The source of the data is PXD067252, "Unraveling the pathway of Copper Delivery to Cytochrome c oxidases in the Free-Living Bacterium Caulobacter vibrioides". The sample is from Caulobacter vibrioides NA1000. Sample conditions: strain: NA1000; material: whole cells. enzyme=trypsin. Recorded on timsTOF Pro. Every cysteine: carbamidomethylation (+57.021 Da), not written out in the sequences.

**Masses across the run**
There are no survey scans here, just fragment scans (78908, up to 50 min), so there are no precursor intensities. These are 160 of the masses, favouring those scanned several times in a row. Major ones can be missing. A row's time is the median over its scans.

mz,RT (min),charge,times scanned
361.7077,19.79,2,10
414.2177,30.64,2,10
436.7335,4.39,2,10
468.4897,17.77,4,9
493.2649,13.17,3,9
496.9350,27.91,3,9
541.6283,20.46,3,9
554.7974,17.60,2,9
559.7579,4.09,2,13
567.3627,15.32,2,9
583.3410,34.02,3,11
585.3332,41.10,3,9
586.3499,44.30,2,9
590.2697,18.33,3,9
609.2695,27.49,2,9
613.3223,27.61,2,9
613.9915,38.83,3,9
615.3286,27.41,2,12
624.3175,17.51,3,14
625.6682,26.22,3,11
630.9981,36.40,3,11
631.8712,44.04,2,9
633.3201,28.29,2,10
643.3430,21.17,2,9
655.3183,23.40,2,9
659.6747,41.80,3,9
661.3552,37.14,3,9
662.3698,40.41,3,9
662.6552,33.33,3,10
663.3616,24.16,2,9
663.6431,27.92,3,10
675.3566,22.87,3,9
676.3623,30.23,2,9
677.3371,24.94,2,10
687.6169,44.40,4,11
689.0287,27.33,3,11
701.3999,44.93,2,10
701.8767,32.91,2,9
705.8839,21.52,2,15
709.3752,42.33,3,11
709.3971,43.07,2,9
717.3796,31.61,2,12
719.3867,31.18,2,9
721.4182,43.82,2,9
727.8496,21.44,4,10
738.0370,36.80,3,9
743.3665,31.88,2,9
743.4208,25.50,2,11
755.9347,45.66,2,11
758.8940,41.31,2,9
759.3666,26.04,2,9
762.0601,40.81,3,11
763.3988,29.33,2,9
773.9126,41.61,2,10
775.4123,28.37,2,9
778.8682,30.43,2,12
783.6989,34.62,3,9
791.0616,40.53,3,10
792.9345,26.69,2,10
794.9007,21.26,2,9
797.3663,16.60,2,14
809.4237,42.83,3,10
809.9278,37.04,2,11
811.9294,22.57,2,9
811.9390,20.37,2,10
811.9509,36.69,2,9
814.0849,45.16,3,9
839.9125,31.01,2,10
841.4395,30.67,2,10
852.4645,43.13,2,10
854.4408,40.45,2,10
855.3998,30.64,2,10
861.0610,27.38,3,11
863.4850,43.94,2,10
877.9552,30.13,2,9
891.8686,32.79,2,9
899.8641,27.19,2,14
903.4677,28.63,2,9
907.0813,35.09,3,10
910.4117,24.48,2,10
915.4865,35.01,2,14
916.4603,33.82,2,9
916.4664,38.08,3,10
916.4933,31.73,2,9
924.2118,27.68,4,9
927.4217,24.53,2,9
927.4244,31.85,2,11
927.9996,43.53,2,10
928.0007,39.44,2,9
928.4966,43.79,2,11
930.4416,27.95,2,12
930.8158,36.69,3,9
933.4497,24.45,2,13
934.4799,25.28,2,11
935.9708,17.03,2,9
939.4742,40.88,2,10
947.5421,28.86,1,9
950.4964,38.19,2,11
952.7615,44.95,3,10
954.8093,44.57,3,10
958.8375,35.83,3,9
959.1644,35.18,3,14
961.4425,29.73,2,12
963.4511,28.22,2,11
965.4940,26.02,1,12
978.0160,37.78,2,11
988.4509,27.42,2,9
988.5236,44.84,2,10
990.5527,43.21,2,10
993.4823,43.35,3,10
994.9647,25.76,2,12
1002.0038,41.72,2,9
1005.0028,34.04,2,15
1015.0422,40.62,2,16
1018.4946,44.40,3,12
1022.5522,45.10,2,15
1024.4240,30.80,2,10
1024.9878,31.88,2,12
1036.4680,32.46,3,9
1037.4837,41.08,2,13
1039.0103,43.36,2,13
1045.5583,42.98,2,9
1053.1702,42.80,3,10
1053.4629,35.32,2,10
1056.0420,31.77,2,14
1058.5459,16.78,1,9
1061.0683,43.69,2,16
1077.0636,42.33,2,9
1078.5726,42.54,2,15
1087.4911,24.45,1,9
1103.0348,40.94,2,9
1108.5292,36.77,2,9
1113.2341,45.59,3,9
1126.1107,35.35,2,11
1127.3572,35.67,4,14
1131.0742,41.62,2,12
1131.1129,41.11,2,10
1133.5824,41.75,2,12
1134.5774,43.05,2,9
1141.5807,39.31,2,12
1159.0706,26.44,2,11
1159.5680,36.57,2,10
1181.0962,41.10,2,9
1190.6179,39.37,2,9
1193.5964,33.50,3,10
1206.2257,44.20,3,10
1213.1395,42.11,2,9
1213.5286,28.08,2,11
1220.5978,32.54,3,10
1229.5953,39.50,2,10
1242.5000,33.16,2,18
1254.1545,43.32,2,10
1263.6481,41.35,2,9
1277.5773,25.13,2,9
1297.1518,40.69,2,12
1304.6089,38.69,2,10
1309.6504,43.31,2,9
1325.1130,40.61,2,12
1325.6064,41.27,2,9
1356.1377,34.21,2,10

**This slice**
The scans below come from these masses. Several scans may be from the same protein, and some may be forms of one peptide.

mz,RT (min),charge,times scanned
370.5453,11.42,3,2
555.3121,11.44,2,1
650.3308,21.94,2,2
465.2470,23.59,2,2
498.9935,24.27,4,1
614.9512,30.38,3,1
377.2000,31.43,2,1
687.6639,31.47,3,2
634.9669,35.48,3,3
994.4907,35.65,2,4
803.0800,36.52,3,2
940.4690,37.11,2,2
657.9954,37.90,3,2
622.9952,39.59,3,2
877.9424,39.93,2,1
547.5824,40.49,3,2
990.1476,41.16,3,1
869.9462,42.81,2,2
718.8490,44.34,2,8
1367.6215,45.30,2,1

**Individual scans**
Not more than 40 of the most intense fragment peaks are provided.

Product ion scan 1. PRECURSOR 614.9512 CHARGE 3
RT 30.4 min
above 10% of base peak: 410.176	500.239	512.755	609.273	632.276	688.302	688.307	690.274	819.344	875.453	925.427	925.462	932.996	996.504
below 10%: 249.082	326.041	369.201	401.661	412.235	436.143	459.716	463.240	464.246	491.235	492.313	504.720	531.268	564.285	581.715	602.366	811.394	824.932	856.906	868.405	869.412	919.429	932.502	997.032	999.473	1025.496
Fragment matches:
- y3 +HGR, 369.201
- y4 +M, 500.239
- y6 +GM, 688.302
- y7 +M, 819.344
- y7^2, 410.176
- y8^2 +V, 459.716
- y13^2, 609.273
- b8, 811.394
- b9 +G, 868.405
- b10 +G, 925.427
- b11^2 +V, 512.755
- y7-17^2, 401.661
Candidate: AWDRPAGGGGVMGMMHGR
Reliability: 90%
Other possibilities: none
Source protein: Oxygen-dependent coproporphyrinogen-III oxidase (hemF, B8GZX1)

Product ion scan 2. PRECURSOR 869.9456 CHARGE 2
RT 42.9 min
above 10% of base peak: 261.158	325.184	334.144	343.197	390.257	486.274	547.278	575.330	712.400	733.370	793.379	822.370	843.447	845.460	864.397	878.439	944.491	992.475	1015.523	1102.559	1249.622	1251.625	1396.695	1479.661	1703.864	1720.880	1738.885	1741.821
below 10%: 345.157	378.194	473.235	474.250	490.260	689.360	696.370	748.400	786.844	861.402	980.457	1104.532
Fragment matches:
- y6, 712.400
- y7 +M, 843.447
- y8 +T, 944.491
- y9 +A, 1015.523
- y10 +S, 1102.559
- y11 +F, 1249.622
- y12 +F, 1396.695
- b3 +QTL, 343.197
- b4 +F, 490.260
- b3-18, 325.184
- b4-17, 473.235
- b8-18, 878.439
- parent, 1738.885
- LF internal, 261.158
Candidate: QTLFFSATMPPEITR
Reliability: 99%
Other possibilities: none
Source protein: DEAD-box ATP-dependent RNA helicase RhpA (rhlB, A0A0H3C8I9)

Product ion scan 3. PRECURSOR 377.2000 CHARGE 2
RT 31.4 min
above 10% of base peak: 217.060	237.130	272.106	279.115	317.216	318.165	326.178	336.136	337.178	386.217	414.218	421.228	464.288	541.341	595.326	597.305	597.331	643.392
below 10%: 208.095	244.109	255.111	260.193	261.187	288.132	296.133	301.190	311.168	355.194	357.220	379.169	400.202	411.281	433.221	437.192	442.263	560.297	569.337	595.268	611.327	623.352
Fragment matches:
- y2 +LK, 260.193
- y3 +G, 317.216
- y4 +F, 464.288
- y5 +M, 595.326
- b4, 437.192
- b3-18, 272.106
- MFG internal, 336.136
Candidate: GTMFGLK
Reliability: 98%
Other possibilities: none
Source protein: Oxygen-dependent coproporphyrinogen-III oxidase (hemF, B8GZX1)

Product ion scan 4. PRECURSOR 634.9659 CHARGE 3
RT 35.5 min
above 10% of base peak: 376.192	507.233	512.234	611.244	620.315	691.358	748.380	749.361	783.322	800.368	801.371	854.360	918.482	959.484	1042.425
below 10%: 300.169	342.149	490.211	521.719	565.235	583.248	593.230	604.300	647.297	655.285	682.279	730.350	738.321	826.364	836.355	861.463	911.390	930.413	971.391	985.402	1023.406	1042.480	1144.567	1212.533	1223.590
Fragment matches:
- y3 +NSR, 376.192
- y4 +M, 507.233
- y5 +L, 620.315
- y6 +A, 691.358
- y7 +G, 748.380
- y8 +I, 861.463
- y9 +G, 918.482
- b6, 611.244
- b7 +A, 682.279
- b8 +T, 783.322
- b9 +A, 854.360
- b10 +M, 985.402
- b11 +G, 1042.425
- b11^2, 521.719
- b13 +IG, 1212.533
- y4-17, 490.211
- b6-18, 593.230
- b9-18, 836.355
- a6, 583.248
- a9, 826.364
Candidate: ATGEDHATAMGIGALMNSR
Reliability: 99%
Other possibilities: none
Source protein: Cation/H+ exchanger transmembrane domain-containing protein (CC_1500, Q9A864)

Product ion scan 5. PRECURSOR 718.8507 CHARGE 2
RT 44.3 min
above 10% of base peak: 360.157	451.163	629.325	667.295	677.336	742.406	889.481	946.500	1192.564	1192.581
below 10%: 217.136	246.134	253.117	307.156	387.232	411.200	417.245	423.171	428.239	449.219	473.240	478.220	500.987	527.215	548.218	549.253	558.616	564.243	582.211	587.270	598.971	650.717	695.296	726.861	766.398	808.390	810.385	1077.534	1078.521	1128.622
Fragment matches:
- y3 +IER, 417.245
- y5 +PD, 629.325
- y6 +I, 742.406
- y7 +F, 889.481
- y8 +G, 946.500
- y9 +M, 1077.534
- y10 +D, 1192.564
- b3 +MLD, 360.157
- b5 +MG, 548.218
- b6 +F, 695.296
- a2, 217.136
- a6, 667.295
- MGFI internal, 449.219
- DMGF internal, 451.163
- FIPD internal, 473.240
Candidate: MLDMGFIPDIER
Reliability: 99%
Other possibilities: none
Source protein: DEAD-box ATP-dependent RNA helicase RhpA (rhlB, A0A0H3C8I9)

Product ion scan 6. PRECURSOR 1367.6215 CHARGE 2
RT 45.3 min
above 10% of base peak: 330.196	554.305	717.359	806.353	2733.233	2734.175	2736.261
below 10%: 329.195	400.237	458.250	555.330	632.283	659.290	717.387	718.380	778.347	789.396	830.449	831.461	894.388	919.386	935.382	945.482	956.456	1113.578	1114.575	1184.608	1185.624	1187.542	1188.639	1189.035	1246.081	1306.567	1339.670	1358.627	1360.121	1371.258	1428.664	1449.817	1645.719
Fragment matches:
- y3 +PGR, 329.195
- y4 +A, 400.237
- y6 +PG, 554.305
- y7 +Y, 717.359
- y8 +L, 830.449
- y9 +D, 945.482
- y11 +PA, 1113.578
- y12 +A, 1184.608
- y14 +DE, 1428.664
- y23^2, 1246.081
- b6, 659.290
- b7 +F, 806.353
- b8 +E, 935.382
- b11 +Q[Deamidated]LE, 1306.567
- parent-18^2, 1358.627
- y11 M+1, 1114.575
Candidate: DQICAAFEQ[Deamidated]LEDEAPADLYPGAPGR
Reliability: 90%
Other possibilities: DQICAAFEQLEDEAPADLYPGAPGR isolated at M+1, 5%
Source protein: Oxygen-dependent coproporphyrinogen-III oxidase (hemF, B8GZX1)

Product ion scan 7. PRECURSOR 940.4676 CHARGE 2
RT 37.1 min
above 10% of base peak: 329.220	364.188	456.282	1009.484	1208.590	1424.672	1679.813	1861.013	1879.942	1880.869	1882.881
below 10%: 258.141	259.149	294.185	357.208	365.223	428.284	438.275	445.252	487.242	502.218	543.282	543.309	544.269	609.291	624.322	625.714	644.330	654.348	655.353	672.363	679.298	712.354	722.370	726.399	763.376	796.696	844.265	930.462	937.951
Fragment matches: none
Candidate: no peptide assigned

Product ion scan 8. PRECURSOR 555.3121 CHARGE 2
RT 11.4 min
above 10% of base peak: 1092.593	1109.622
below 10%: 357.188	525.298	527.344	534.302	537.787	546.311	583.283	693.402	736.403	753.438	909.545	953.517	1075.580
Fragment matches:
- y4, 527.344
- y6 +PE, 753.438
- y7 +R, 909.545
- b3 +AER, 357.188
- b5 +PE, 583.283
- y6-17, 736.403
- parent-18^2, 546.311
- parent, 1109.622
Candidate: AERPERPVR
Reliability: 90%
Other possibilities: none
Source protein: DEAD-box ATP-dependent RNA helicase RhpA (rhlB, A0A0H3C8I9)

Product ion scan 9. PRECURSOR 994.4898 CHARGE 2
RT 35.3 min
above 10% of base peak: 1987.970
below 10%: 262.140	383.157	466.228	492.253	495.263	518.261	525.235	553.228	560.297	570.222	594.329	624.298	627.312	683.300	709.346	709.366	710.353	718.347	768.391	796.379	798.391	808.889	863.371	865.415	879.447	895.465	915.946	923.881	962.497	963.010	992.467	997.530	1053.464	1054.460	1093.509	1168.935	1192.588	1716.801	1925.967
Fragment matches:
- y2 +DK, 262.140
- y4 +GF, 466.228
- y5 +K, 594.329
- y6 +D, 709.346
- y9 +PAD, 992.467
- y10 +T, 1093.509
- y11 +V, 1192.588
- y15, 1716.801
- b6, 683.300
- b7 +L, 796.379
- b8 +V, 895.465
- y13-17^2, 718.347
- b5-18, 518.261
- a7, 768.391
- parent, 1987.970
- ITYM[Oxidation] internal, 525.235
Candidate: TGITYM[Oxidation]LVTPADDKGFDK
Reliability: 99%
Other possibilities: none
Source protein: DEAD-box ATP-dependent RNA helicase RhpA (rhlB, A0A0H3C8I9)

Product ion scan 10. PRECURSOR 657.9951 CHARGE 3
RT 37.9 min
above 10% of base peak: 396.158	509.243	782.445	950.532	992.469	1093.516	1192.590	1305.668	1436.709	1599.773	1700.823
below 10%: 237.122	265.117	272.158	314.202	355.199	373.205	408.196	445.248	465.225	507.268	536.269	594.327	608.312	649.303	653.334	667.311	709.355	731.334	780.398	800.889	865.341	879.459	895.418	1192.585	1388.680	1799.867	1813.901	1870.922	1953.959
Relative to scan 9, this peptide measures about 16.00 Da lighter. Shared peaks include scan 9's y5, y6, y9, y10 and y11. Moved by the same mass: that scan's b6 to 667.311, b8 to 879.459, y15 to 1700.823.
Fragment matches:
- y5, 594.327
- y6 +D, 709.355
- y8 +AD, 895.418
- y9 +P, 992.469
- y10 +T, 1093.516
- y11 +V, 1192.585
- y12 +L, 1305.668
- y12^2, 653.334
- y13 +M, 1436.709
- y14 +Y, 1599.773
- y15 +T, 1700.823
- y16 +I, 1813.901
- y17 +G, 1870.922
- b3 +TGI, 272.158
- b4 +T, 373.205
- b5 +Y, 536.269
- b6 +M, 667.311
- b7 +L, 780.398
- b8 +V, 879.459
- b4-18, 355.199
- b6-18, 649.303
- TY-28 internal, 237.122
- TY internal, 265.117
- TYM internal, 396.158
- YML internal, 408.196
- MLVT internal, 445.248
- ITYM internal, 509.243
Candidate: TGITYMLVTPADDKGFDK
Reliability: 99%
Other possibilities: none
Source protein: DEAD-box ATP-dependent RNA helicase RhpA (rhlB, A0A0H3C8I9)

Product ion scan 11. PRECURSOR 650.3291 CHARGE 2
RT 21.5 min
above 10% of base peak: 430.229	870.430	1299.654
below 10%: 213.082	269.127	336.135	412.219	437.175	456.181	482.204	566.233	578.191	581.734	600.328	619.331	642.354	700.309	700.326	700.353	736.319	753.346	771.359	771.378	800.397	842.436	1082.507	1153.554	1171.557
Fragment matches:
- y4, 430.229
- y6 +AV, 600.328
- b6, 700.326
- b7 +A, 771.359
- b8 +V, 870.430
- b10 +PD, 1082.507
- b11 +A, 1153.554
- y4-18, 412.219
- b2-17, 269.127
- b7-18, 753.346
- a8, 842.436
- parent, 1299.654
Candidate: ERGELDAVPDAK
Reliability: 90%
Other possibilities: none
Source protein: Cation/H+ exchanger transmembrane domain-containing protein (CC_1500, Q9A864)

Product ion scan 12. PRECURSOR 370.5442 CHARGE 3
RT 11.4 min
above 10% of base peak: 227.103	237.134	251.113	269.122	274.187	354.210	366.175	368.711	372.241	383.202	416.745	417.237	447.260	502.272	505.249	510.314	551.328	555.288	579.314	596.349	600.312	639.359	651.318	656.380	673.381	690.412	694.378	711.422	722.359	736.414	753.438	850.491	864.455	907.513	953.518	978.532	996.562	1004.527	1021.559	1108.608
Fragment matches:
- y2 +VR, 274.187
- y5 +ERP, 656.380
- y6 +P, 753.438
- y3-17, 354.210
- y4-17, 510.314
- y5-17, 639.359
- y6-17, 736.414
- y6-17^2, 368.711
- y8-17, 1021.559
- b6-17, 722.359
- ERP internal, 383.202
Candidate: AERPERPVR
Reliability: 90%
Other possibilities: none
Source protein: DEAD-box ATP-dependent RNA helicase RhpA (rhlB, A0A0H3C8I9)

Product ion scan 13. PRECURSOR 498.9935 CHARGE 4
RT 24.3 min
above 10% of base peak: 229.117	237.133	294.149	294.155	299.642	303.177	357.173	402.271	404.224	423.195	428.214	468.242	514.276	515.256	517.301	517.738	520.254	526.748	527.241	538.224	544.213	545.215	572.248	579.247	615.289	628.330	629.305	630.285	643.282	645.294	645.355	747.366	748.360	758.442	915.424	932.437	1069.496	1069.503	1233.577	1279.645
Fragment matches:
- y2 +QR, 303.177
- y3 +T, 404.224
- y8, 932.437
- y9 +H, 1069.503
- y9^3, 357.173
- y11 +PI, 1279.645
- b2 +VH, 237.133
- b3 +G, 294.155
- b4^2 +Y, 229.117
- b5 +D, 572.248
- b6 +A, 643.282
- b12, 1233.577
- y4-18, 514.276
- y4-17, 515.256
- y5-18, 629.305
- y5-17, 630.285
- y8-17, 915.424
- y9-17^2, 526.748
- a6, 615.289
- IHGD internal, 423.195
- PIHGD internal, 520.254
Candidate: VHGYDAAPIHGDLDQTQR
Reliability: 99%
Other possibilities: none
Source protein: DEAD-box ATP-dependent RNA helicase RhpA (rhlB, A0A0H3C8I9)

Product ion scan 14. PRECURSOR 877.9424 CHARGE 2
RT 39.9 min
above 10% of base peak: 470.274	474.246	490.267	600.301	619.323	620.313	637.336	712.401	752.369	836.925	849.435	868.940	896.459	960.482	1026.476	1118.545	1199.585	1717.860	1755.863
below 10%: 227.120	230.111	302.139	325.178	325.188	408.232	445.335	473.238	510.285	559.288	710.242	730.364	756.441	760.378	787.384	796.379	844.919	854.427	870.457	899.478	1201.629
Relative to scan 2, this peptide measures about 15.99 Da heavier. Recurring here: that scan's b4 and y6. Moved by the same mass: scan 2's y8 to 960.482, y10 to 1118.545.
Fragment matches:
- y6, 712.401
- y8 +TM[Oxidation], 960.482
- y10 +SA, 1118.545
- b2 +QT, 230.111
- b4 +LF, 490.267
- b5 +F, 637.336
- b8 +SAT, 896.459
- y11-64, 1201.629
- b3-18, 325.188
- b4-17, 473.238
- b5-18, 619.323
- b5-17, 620.313
- b9-17, 1026.476
- parent-18^2, 868.940
- LFF internal, 408.232
Candidate: QTLFFSATM[Oxidation]PPEITR
Reliability: 90%
Other possibilities: none
Source protein: DEAD-box ATP-dependent RNA helicase RhpA (rhlB, A0A0H3C8I9)

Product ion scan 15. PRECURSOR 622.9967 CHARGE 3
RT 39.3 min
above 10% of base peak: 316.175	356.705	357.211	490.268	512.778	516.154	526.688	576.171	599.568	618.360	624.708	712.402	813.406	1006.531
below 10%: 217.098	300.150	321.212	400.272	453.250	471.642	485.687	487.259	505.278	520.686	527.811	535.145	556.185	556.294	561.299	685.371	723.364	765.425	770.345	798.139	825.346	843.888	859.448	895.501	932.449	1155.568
Fragment matches:
- y6, 712.402
- y6^2, 356.705
- b5, 618.360
- b6 +F, 765.425
- b9^2 +SAT, 512.778
- b10 +M, 1155.568
- b8-18^2, 453.250
- b9-18, 1006.531
- QTLF internal, 490.268
Candidate: KQTLFFSATMPPEITR
Reliability: 90%
Other possibilities: none
Source protein: DEAD-box ATP-dependent RNA helicase RhpA (rhlB, A0A0H3C8I9)

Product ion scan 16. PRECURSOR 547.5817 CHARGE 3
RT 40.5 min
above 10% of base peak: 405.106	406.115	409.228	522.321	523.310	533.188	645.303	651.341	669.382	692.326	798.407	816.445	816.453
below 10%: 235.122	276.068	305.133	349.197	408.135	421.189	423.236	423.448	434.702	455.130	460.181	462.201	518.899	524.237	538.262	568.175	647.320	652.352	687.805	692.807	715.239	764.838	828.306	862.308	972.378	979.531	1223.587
Fragment matches:
- y3 +PHR, 409.228
- y4 +L, 522.321
- y5 +F, 669.382
- y6 +F, 816.453
- y7 +Y, 979.531
- y9 +DE, 1223.587
- b4, 533.188
- y5-17, 652.352
- CDE internal, 405.106
- CDEY internal, 568.175
Candidate: AWCDEYFFLPHR
Reliability: 99%
Other possibilities: none
Source protein: Oxygen-dependent coproporphyrinogen-III oxidase (hemF, B8GZX1)

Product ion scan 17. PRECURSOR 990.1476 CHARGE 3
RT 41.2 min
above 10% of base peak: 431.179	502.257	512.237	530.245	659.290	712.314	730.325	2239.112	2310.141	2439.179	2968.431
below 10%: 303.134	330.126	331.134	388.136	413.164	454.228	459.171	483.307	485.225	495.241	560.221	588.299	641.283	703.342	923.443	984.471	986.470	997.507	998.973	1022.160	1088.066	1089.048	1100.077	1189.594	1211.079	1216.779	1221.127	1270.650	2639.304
Fragment matches:
- y21, 2239.112
- y22 +A, 2310.141
- y23 +E, 2439.179
- y25 +TV, 2639.304
- b3 +AEE, 330.126
- b4 +T, 431.179
- b5 +V, 530.245
- b6 +E, 659.290
- b7 +A, 730.325
- y23-18^2, 1211.079
- b4-18, 413.164
- b5-18, 512.237
- b6-18, 641.283
- b7-18, 712.314
- parent-17^3, 984.471
- parent, 2968.431
Candidate: AEETVEAPAEAVAEIVDTPAM[Oxidation]AEERPAR
Reliability: 60%
Other possibilities: something unlisted, 40%
Source protein: DEAD-box ATP-dependent RNA helicase RhpA (rhlB, A0A0H3C8I9), if the peptide is right

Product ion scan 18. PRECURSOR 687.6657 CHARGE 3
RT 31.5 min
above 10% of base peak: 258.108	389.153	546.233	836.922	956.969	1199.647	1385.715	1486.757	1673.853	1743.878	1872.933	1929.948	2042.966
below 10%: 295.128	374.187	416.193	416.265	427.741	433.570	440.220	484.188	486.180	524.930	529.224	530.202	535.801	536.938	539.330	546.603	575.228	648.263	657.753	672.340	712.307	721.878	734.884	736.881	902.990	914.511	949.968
Fragment matches:
- y3 +IQR, 416.265
- y7, 914.511
- y8^2 +R, 535.801
- y9 +E, 1199.647
- y11 +AD, 1385.715
- y12 +T, 1486.757
- y13^2 +W, 836.922
- y14 +A, 1743.878
- y15 +E, 1872.933
- y16 +G, 1929.948
- b4, 389.153
- b5 +W, 575.228
- y12-18^2, 734.884
- y16-17^2, 956.969
- EQ internal, 258.108
Candidate: MGEAWTADEREQQLIQR
Reliability: 99%
Other possibilities: none
Source protein: Oxygen-dependent coproporphyrinogen-III oxidase (hemF, B8GZX1)

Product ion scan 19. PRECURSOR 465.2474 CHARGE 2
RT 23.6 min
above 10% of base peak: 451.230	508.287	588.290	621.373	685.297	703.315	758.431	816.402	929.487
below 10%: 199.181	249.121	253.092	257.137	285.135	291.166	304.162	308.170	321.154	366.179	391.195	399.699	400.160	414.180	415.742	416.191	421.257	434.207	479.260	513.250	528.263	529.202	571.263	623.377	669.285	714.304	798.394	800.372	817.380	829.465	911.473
Fragment matches:
- y2 +ER, 304.162
- y3 +F, 451.230
- y4 +H, 588.290
- y5 +D, 703.315
- y6 +L, 816.402
- b4, 479.260
- y3-17, 434.207
- y4-17, 571.263
- y5-18, 685.297
- y6-18, 798.394
- y6-18^2, 399.699
- a2, 199.181
- parent, 929.487
- DH internal, 253.092
- HF-28 internal, 257.137
- HF internal, 285.135
- LDH internal, 366.179
- DHF internal, 400.160
- HFE internal, 414.180
- DHFE internal, 529.202
Candidate: LLDHFER
Reliability: 99%
Other possibilities: none
Source protein: DEAD-box ATP-dependent RNA helicase RhpA (rhlB, A0A0H3C8I9)
Likely co-fragmented peptide: VAHIGLYR (2+, m/z 464.77): b3 308.170, b4 421.257, y4 508.287, y5 621.373, y6 758.431, y7 829.465

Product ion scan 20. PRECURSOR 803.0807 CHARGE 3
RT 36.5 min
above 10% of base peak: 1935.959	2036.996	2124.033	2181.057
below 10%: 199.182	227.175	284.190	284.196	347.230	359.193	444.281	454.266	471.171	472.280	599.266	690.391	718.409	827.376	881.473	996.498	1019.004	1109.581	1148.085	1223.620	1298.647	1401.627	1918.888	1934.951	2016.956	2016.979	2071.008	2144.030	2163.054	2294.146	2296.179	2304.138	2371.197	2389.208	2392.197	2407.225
Fragment matches:
- y3 +TVK, 347.230
- y7, 718.409
- y8 +Y, 881.473
- y9 +D, 996.498
- y10 +L, 1109.581
- y17, 1935.959
- y18 +T, 2036.996
- y18^2, 1019.004
- y19 +S, 2124.033
- y20 +G, 2181.057
- y21 +I, 2294.146
- b2 +LI, 227.175
- b3 +G, 284.196
- b5 +ST, 472.280
- b12, 1298.647
- y20-18, 2163.054
- b5-18, 454.266
- b20-18, 2144.030
- a2, 199.182
- a5, 444.281
- parent, 2407.225
- IGST internal, 359.193
- PDEE internal, 471.171
- PDEEK internal, 599.266
Candidate: LIGSTPDEEKLDLDYSNAVTVK
Reliability: 90%
Other possibilities: none
Source protein: DEAD-box ATP-dependent RNA helicase RhpA (rhlB, A0A0H3C8I9)

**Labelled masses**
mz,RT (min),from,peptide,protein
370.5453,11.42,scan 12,AERPERPVR,rhlB
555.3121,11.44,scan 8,AERPERPVR,rhlB
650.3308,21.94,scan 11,ERGELDAVPDAK,Cation/H+ exchanger transmembrane domain-containing protein (Q9A864)
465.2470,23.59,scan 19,LLDHFER,rhlB
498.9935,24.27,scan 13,VHGYDAAPIHGDLDQTQR,rhlB
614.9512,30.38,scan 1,AWDRPAGGGGVMGMMHGR,hemF
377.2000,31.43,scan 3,GTMFGLK,hemF
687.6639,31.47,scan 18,MGEAWTADEREQQLIQR,hemF
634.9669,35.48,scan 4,ATGEDHATAMGIGALMNSR,Cation/H+ exchanger transmembrane domain-containing protein (Q9A864)
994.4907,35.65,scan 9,TGITYM[Oxidation]LVTPADDKGFDK,rhlB
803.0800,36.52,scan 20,LIGSTPDEEKLDLDYSNAVTVK,rhlB
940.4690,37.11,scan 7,no label,-
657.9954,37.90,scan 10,TGITYMLVTPADDKGFDK,rhlB
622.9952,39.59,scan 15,KQTLFFSATMPPEITR,rhlB
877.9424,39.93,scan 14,QTLFFSATM[Oxidation]PPEITR,rhlB
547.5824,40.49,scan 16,AWCDEYFFLPHR,hemF
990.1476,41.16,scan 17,AEETVEAPAEAVAEIVDTPAM[Oxidation]AEERPAR (uncertain),"rhlB, if the peptide is right"
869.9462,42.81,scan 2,QTLFFSATMPPEITR,rhlB
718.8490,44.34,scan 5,MLDMGFIPDIER,rhlB
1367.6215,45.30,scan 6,DQICAAFEQ[Deamidated]LEDEAPADLYPGAPGR,hemF

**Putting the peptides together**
- Scans 1, 3, 6, 16 and 18: 5 peptides of Oxygen-dependent coproporphyrinogen-III oxidase (hemF, B8GZX1). These scans cover residues 23-47, 52-69, 180-191, 236-252 and 265-271 of its 290 residues.
- Scans 2, 5, 8, 9, 10, 12, 13, 14, 15, 19 and 20: 8 peptides of DEAD-box ATP-dependent RNA helicase RhpA (rhlB, A0A0H3C8I9). These scans cover residues 134-140, 159-170, 179-194, 268-285, 343-360, 364-385 and 475-483 of its 517 residues. Scan 17 may belong here too.
- Scans 4 and 11: 2 peptides of Cation/H+ exchanger transmembrane domain-containing protein (CC_1500, Q9A864). These scans cover residues 400-418 and 468-479 of its 481 residues.